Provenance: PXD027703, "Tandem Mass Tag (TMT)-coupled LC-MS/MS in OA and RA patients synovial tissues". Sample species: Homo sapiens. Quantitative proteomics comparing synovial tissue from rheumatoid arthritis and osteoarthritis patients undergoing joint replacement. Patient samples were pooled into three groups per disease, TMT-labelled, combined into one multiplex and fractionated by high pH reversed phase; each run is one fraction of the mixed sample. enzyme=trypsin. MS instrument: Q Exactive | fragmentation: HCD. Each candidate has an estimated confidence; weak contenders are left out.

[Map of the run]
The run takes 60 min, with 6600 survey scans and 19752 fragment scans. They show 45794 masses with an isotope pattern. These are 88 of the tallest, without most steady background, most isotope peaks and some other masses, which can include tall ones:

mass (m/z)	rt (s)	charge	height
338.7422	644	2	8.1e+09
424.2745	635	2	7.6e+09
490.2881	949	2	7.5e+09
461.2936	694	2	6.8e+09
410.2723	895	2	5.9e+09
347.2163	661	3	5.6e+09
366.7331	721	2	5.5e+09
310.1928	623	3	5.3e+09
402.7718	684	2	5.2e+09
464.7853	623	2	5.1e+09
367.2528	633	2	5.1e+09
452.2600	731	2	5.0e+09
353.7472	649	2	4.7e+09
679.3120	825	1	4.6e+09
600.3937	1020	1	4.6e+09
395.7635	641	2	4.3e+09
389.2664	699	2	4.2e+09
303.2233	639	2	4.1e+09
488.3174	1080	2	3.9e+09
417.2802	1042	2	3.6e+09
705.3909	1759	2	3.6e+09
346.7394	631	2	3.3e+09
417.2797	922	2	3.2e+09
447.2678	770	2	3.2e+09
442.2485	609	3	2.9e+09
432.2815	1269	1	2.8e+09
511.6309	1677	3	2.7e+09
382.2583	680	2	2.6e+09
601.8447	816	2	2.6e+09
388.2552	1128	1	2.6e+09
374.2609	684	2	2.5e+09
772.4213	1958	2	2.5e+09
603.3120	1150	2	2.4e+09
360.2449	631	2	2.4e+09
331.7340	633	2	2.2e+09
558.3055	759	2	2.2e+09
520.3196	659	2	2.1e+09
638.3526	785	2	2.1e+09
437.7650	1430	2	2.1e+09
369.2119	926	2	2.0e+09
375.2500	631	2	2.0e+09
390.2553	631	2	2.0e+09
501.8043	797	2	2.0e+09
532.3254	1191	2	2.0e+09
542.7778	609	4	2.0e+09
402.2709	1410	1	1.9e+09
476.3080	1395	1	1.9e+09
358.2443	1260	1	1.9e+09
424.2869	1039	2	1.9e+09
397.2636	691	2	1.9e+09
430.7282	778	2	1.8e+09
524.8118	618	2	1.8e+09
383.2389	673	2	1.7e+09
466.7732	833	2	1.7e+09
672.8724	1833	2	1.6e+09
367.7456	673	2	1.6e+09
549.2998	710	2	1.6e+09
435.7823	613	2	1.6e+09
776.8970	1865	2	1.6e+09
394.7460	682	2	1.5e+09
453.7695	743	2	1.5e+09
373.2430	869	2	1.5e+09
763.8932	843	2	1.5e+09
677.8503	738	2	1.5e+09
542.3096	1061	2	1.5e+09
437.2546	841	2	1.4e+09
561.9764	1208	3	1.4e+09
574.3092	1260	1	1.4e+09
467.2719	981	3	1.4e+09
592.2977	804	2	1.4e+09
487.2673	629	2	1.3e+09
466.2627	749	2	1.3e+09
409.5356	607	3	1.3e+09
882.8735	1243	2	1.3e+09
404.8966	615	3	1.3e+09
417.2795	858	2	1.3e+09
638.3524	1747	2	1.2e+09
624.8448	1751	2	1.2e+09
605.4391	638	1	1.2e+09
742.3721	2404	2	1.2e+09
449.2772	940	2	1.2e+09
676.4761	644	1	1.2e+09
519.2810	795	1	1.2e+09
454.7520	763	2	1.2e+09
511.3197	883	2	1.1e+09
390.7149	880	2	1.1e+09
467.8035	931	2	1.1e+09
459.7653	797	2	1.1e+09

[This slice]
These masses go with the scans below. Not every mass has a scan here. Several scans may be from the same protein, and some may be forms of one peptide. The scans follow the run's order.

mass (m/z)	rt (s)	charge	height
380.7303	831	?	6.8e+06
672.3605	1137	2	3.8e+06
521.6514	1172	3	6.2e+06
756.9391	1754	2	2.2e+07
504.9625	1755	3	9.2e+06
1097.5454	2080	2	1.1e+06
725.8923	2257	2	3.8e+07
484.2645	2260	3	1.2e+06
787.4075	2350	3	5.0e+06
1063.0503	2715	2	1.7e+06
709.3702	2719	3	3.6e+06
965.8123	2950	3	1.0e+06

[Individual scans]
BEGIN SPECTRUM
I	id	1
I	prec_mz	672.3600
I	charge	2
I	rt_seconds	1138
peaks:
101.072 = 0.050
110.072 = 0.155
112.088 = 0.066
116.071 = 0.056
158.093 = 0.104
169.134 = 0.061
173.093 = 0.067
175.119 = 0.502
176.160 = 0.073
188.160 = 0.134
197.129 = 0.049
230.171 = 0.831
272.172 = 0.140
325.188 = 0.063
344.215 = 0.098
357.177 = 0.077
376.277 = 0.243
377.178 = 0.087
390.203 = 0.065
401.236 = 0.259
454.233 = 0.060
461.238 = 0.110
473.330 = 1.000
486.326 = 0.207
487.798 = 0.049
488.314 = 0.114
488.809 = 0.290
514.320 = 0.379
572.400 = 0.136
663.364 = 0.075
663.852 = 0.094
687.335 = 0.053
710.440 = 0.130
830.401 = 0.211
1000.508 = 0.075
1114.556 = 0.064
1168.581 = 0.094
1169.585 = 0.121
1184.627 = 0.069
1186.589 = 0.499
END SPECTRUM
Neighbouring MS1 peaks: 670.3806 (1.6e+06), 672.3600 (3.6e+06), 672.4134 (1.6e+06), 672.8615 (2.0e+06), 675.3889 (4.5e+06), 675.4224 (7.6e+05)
Matched peaks: y1 +R at 175.119, y3 +SD at 377.178, y7 at 830.401, y9 +GL at 1000.508, b1 +(+229.16)-N at 344.215, b2 +G at 401.236, b3 +L at 514.320, b5 +PV at 710.440, y1-NH3 at 158.093, a3 at 486.326, parent-NH3^2 at 663.852, int PVQ at 325.188, int VQE at 357.177, int PVQE at 454.233, Q immonium at 101.072, R-NH3 immonium at 112.088, tag ion at 230.171
Rank 1: (+229.16)-NGLPVQESDR
Reliability: almost certain, 99%
Other contenders: n/a
Protein: Myosin-binding protein C, slow-type (MYBPC1, Q00872)

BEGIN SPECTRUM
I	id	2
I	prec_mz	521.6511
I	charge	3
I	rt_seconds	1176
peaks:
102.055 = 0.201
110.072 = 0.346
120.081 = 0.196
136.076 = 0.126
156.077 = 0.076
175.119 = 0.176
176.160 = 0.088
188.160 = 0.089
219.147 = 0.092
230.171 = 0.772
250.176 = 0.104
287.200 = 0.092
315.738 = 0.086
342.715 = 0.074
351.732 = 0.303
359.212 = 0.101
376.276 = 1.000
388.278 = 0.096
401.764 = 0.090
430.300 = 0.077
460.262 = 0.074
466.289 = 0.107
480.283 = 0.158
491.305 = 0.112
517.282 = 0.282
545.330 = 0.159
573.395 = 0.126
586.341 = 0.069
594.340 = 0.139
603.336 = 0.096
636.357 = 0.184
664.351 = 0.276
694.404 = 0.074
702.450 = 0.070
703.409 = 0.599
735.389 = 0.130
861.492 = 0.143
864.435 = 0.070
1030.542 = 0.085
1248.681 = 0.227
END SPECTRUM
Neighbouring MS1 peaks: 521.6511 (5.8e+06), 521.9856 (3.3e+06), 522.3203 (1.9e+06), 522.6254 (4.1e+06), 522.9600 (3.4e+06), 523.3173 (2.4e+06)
Matched peaks: y1 +K(+229.16) at 376.276, y2 +D at 491.305, y6 at 861.492, b2 +(+229.16)-K(+229.16)D at 702.450, b2^2 at 351.732, b5^2 +GAE at 480.283, b7^2 +ID at 594.340, E immonium at 102.055, tag ion at 230.171
Rank 1: (+229.16)-K(+229.16)DGAEIDK(+229.16)
Reliability: almost certain, 98%
Other contenders: n/a
Protein: Myosin-binding protein C, slow-type (MYBPC1, Q00872)

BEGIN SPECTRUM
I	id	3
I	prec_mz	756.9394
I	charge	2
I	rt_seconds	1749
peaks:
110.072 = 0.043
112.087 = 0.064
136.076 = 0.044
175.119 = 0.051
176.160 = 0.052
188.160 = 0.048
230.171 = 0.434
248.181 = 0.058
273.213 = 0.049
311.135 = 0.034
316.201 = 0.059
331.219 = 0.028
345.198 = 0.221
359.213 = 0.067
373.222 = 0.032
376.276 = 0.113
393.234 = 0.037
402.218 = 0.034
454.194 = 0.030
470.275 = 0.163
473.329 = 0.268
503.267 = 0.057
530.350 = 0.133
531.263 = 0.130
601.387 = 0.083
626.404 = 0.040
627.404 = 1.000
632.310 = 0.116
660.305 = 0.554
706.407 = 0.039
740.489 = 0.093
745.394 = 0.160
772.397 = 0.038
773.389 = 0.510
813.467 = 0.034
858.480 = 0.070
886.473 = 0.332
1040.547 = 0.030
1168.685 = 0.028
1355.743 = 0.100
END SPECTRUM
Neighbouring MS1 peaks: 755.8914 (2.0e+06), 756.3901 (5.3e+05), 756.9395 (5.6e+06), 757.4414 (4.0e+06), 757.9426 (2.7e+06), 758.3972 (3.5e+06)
Matched peaks: y1 +K(+229.16) at 376.276, y2 +P at 473.329, y3 +G at 530.350, y4 +P at 627.404, y5 +I at 740.489, y9 at 1168.685, b1 +(+229.16)-N(+0.98) at 345.198, b2 +G at 402.218, b3 +E at 531.263, b4 +E at 660.305, b5 +I at 773.389, b6 +I at 886.473, b8 +PG at 1040.547, a3 at 503.267, a4 at 632.310, a5 at 745.394, a6 at 858.480, tag ion at 230.171
Rank 1: (+229.16)-N(+0.98)GEEIIPGPK(+229.16)
Reliability: almost certain, 99%
Other contenders: n/a
Protein: Myosin-binding protein C, slow-type (MYBPC1, Q00872)

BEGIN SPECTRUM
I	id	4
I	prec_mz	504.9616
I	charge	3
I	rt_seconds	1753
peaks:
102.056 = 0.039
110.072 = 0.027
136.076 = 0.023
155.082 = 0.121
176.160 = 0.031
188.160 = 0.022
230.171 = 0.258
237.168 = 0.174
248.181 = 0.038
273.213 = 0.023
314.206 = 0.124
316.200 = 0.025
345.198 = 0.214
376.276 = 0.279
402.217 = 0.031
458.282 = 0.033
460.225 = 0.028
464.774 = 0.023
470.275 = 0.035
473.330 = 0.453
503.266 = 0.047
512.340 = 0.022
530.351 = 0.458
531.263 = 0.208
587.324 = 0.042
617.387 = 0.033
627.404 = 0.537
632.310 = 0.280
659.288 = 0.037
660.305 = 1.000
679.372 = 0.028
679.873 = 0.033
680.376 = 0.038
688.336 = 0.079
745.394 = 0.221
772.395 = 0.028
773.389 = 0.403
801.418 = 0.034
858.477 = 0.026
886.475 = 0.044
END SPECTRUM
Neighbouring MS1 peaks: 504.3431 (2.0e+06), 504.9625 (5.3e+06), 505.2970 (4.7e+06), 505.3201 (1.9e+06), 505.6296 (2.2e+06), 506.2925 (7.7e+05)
Same neutral mass as scan 3, at another charge and at about the same time. The peaks in common include that scan's b3, b4, b5, b6, y1, y2, y3 and y4.
Matched peaks: y1 +K(+229.16) at 376.276, y2 +P at 473.330, y2^2 at 237.168, y3 +G at 530.351, y4 +P at 627.404, y4^2 at 314.206, b1 +(+229.16)-N(+0.98) at 345.198, b2 +G at 402.217, b3 +E at 531.263, b4 +E at 660.305, b5 +I at 773.389, b6 +I at 886.475, y3-H2O at 512.340, a3 at 503.266, a4 at 632.310, a5 at 745.394, a6 at 858.477, int PG at 155.082, E immonium at 102.056, tag ion at 230.171
Rank 1: (+229.16)-N(+0.98)GEEIIPGPK(+229.16)
Reliability: almost certain, 99%
Other contenders: n/a
Protein: Myosin-binding protein C, slow-type (MYBPC1, Q00872)

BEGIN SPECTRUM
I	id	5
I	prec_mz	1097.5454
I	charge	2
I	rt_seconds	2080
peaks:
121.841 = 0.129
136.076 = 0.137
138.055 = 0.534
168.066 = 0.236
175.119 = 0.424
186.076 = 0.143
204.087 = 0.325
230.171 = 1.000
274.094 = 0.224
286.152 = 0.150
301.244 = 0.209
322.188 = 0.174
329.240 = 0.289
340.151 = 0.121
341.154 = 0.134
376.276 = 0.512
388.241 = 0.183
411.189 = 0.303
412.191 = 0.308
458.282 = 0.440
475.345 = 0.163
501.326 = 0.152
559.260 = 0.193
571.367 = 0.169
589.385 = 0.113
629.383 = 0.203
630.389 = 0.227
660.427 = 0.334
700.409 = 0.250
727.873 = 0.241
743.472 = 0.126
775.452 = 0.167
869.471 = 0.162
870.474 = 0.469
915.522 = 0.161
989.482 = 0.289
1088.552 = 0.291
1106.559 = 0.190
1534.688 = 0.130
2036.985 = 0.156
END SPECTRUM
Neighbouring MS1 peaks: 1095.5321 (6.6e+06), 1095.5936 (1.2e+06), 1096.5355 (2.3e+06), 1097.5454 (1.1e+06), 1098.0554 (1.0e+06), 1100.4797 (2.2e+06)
Matched peaks: y1 +K(+229.16) at 376.276, y2 +V at 475.345, y3 +N at 589.385, y4 +A at 660.427, y5 +D at 775.452, y8 +SED at 1106.559, b1 +(+229.16)-V at 329.240, b2 +E at 458.282, b3 +L at 571.367, b4 +E at 700.409, b6 +C(+57.02)E at 989.482, b7 +V at 1088.552, b11 at 1534.688, a1 at 301.244, tag ion at 230.171
Rank 1: (+229.16)-VELEC(+57.02)EVSEDDANVK(+229.16)
Reliability: highly likely, 90%
Other contenders: n/a
Protein: Myosin-binding protein C, slow-type (MYBPC1, Q00872)

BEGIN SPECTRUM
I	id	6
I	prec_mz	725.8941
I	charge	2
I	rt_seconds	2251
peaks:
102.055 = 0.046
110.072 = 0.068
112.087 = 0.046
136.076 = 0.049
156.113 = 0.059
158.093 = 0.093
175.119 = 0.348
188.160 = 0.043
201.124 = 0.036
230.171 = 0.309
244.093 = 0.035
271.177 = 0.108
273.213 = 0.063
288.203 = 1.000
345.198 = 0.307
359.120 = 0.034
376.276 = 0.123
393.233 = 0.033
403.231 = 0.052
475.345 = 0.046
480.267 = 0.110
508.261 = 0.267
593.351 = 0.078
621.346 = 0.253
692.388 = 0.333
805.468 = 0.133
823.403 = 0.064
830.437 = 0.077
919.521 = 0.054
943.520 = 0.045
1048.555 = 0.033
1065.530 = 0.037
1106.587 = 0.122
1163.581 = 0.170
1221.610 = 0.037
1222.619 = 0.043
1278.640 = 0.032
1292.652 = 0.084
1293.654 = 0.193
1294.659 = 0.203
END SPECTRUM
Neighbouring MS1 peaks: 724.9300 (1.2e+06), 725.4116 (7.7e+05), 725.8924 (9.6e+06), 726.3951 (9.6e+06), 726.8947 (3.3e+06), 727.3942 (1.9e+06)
Matched peaks: y1 +R at 175.119, y2 +L at 288.203, y3 +D at 403.231, y7 at 830.437, y8 +I at 943.520, y9 +Y at 1106.587, b1 +(+229.16)-D at 345.198, b2 +Y at 508.261, b3 +I at 621.346, b4 +A at 692.388, b5 +L at 805.468, b7 +NE at 1048.555, b8 +D at 1163.581, y1-NH3 at 158.093, y2-NH3 at 271.177, a2 at 480.267, a3 at 593.351, int NE at 244.093, int NED at 359.120, E immonium at 102.055, R-NH3 immonium at 112.087, Y immonium at 136.076, tag ion at 230.171
Rank 1: (+229.16)-DYIALNEDLR
Reliability: highly likely, 95%
Other contenders: n/a
Protein: HLA class I histocompatibility antigen, A alpha chain (HLA-A, P04439) (or a close relative)

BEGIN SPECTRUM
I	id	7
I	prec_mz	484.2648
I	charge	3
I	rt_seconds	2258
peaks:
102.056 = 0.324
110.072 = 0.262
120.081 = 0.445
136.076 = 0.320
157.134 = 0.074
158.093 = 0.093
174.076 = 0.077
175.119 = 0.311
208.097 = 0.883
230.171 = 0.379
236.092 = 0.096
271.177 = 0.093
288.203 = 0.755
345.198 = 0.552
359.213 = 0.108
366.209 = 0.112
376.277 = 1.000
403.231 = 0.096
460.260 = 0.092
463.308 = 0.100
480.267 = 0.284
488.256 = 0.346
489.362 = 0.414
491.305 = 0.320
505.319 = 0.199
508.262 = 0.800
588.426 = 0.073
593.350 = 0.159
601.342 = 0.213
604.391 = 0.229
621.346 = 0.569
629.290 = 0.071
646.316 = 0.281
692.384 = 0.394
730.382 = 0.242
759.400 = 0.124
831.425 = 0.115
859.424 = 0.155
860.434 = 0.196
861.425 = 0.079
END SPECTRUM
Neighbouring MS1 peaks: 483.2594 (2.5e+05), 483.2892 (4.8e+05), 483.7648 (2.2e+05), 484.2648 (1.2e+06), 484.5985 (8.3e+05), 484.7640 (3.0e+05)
The same neutral mass as scan 6, at another charge and at about the same time. Shared peaks include scan 6's b1, b2, b3, b4, y1, y2 and y3.
Matched peaks: y1 +R at 175.119, y2 +L at 288.203, y3 +D at 403.231, y5 +NE at 646.316, y6 +L at 759.400, b1 +(+229.16)-D at 345.198, b2 +Y at 508.262, b3 +I at 621.346, b4 +A at 692.384, y1-NH3 at 158.093, y2-NH3 at 271.177, y5-NH3 at 629.290, a2 at 480.267, a3 at 593.350, E immonium at 102.056, Y immonium at 136.076, tag ion at 230.171
Rank 1: (+229.16)-DYIALNEDLR
Reliability: highly likely, 95%
Other contenders: n/a
Protein: HLA class I histocompatibility antigen, A alpha chain (HLA-A, P04439) (or a close relative)
Looks chimeric with: (+229.16)-EELEEVIK(+229.16)/3 at m/z 482.95, with y1 at 376.277, b2 at 488.256, y2 at 489.362, y3 at 588.426, b3 at 601.342, b4 at 730.382, b5 at 859.424

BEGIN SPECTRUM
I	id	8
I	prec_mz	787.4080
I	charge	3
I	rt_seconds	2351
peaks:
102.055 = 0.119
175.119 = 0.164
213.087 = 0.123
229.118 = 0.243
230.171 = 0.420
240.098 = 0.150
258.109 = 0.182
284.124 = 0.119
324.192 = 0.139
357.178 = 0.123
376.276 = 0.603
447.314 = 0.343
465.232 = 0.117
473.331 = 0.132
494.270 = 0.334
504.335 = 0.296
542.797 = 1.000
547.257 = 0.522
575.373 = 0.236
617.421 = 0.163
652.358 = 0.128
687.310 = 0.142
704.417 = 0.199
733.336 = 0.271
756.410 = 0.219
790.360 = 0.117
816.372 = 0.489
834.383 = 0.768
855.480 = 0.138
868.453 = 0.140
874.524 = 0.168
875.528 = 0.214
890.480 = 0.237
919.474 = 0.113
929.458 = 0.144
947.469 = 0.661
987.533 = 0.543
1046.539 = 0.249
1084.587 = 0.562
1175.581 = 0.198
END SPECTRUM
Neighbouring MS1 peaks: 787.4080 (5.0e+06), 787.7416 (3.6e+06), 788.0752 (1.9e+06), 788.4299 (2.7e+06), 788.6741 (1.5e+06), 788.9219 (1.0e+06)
Matched peaks: y1 +K(+229.16) at 376.276, y2 +A at 447.314, y3 +Q at 575.373, y4 +E at 704.417, y6 +GE at 890.480, y7 +P at 987.533, y7^2 at 494.270, y8 +P at 1084.587, y8^2 at 542.797, b3 +(+229.16)-DSD at 547.257, b4 +W at 733.336, b5 +T at 834.383, b6 +L at 947.469, b7 +V at 1046.539, b8 +E at 1175.581, b5-H2O at 816.372, b6-H2O at 929.458, a6 at 919.474, int VE at 229.118, int EQ-H2O at 240.098, int EQ at 258.109, int PGE at 284.124, E immonium at 102.055, tag ion at 230.171
Rank 1: (+229.16)-DSDWTLVETPPGEEQAK(+229.16)
Reliability: almost certain, 99%
Other contenders: n/a
Protein: a variant or close relative of Myosin-binding protein C, slow-type (MYBPC1, Q00872)

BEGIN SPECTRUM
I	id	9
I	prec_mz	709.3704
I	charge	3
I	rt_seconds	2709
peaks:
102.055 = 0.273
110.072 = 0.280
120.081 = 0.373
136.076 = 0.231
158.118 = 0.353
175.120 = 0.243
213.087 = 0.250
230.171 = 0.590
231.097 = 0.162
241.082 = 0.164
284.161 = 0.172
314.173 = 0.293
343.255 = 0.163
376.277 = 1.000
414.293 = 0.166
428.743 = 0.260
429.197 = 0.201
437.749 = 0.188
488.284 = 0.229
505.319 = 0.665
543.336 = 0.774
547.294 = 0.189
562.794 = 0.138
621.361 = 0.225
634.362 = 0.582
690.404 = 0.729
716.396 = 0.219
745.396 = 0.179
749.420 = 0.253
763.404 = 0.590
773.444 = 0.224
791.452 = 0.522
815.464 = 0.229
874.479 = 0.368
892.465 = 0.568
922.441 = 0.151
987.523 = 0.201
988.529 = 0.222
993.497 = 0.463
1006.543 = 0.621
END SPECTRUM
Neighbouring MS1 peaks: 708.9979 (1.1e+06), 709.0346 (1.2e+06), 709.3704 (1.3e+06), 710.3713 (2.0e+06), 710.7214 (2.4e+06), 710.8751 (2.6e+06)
Matched peaks: y1 +R at 175.120, y4 +IAE at 488.284, y6 +ID at 716.396, y7 +V at 815.464, b3 +(+229.16)-TES at 547.294, b6 +YPD at 922.441, E immonium at 102.055, Y immonium at 136.076, tag ion at 230.171
Rank 1: (+229.16)-TESYPDSSTLVIDIAER as its M+1 isotope
Reliability: highly likely, 85%
Other contenders: n/a
Protein: Myosin-binding protein C, slow-type (MYBPC1, Q00872)

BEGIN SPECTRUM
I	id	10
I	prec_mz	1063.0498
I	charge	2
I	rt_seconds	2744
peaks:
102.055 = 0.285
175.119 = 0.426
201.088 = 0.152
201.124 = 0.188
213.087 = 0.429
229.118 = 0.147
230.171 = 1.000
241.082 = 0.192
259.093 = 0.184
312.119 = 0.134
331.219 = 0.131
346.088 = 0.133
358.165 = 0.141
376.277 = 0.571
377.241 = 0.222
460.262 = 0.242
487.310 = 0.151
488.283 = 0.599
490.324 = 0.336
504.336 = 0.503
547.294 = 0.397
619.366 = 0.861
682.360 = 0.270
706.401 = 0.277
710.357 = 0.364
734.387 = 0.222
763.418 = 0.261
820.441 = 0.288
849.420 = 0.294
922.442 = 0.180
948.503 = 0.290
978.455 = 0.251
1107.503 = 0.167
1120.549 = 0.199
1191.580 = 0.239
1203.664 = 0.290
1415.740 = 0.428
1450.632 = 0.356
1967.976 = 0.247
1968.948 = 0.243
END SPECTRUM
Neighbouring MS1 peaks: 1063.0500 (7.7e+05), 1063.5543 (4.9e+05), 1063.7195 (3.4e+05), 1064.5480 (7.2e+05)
Matched peaks: y1 +R at 175.119, y4 +IAE at 488.283, y11 at 1203.664, y13 +PD at 1415.740, b1 +(+229.16)-T at 331.219, b2 +E at 460.262, b3 +S at 547.294, b4 +Y at 710.357, b6 +PD at 922.442, a4 at 682.360, E immonium at 102.055, tag ion at 230.171
Rank 1: (+229.16)-TESYPDSSTLVIDIAER
Reliability: highly likely, 90%
Other contenders: n/a
Protein: Myosin-binding protein C, slow-type (MYBPC1, Q00872)

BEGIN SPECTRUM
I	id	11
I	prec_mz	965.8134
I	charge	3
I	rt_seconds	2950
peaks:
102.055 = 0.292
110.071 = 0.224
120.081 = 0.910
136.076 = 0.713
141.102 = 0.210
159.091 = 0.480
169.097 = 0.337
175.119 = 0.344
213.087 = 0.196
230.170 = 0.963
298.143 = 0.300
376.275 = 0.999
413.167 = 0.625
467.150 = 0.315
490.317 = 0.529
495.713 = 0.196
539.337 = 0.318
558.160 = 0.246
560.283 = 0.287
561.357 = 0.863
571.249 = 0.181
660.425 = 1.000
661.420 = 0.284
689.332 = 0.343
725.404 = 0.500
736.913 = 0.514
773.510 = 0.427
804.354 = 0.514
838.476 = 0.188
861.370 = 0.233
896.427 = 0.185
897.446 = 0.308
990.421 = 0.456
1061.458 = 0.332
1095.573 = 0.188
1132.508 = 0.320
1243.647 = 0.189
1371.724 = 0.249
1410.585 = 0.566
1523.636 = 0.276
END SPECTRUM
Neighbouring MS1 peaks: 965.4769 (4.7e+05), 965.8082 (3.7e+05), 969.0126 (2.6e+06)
Matched peaks: y1 +K(+229.16) at 376.275, y2 +N at 490.317, y3 +A at 561.357, y4 +V at 660.425, y5 +I at 773.510, y10 at 1371.724, b3 +(+229.16)-QSD at 560.283, b4 +E at 689.332, b5 +N(+0.98) at 804.354, b6 +G at 861.370, b7 +E at 990.421, b8 +A at 1061.458, b9 +A at 1132.508, b11 +YD at 1410.585, int PA-CO at 141.102, int PA at 169.097, int PAED at 413.167, E immonium at 102.055, Y immonium at 136.076, W immonium at 159.091, tag ion at 230.170
Rank 1: (+229.16)-QSDEN(+0.98)GEAAYDLPAEDWIVANK(+229.16) as its M+1 isotope
Reliability: highly likely, 90%
Other contenders: n/a
Protein: Myosin-binding protein C, slow-type (MYBPC1, Q00872)

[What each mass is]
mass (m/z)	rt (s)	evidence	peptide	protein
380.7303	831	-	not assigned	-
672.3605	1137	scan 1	(+229.16)-NGLPVQESDR	MYBPC1
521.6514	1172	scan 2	(+229.16)-K(+229.16)DGAEIDK(+229.16)	MYBPC1
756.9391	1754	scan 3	(+229.16)-N(+0.98)GEEIIPGPK(+229.16)	MYBPC1
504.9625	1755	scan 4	(+229.16)-N(+0.98)GEEIIPGPK(+229.16)	MYBPC1
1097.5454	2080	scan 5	(+229.16)-VELEC(+57.02)EVSEDDANVK(+229.16)	MYBPC1
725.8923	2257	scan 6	(+229.16)-DYIALNEDLR	HLA-A (or a close relative)
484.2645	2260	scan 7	(+229.16)-DYIALNEDLR	HLA-A (or a close relative)
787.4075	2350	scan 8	(+229.16)-DSDWTLVETPPGEEQAK(+229.16)	a variant or close relative of MYBPC1
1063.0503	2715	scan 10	(+229.16)-TESYPDSSTLVIDIAER	MYBPC1
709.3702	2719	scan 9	(+229.16)-TESYPDSSTLVIDIAER as its M+1 isotope	MYBPC1
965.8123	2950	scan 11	(+229.16)-QSDEN(+0.98)GEAAYDLPAEDWIVANK(+229.16) as its M+1 isotope	MYBPC1

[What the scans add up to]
- Scans 1, 2, 3, 4, 5, 8, 9, 10 and 11: 7 peptides of Myosin-binding protein C, slow-type (MYBPC1, Q00872) or of its close relatives.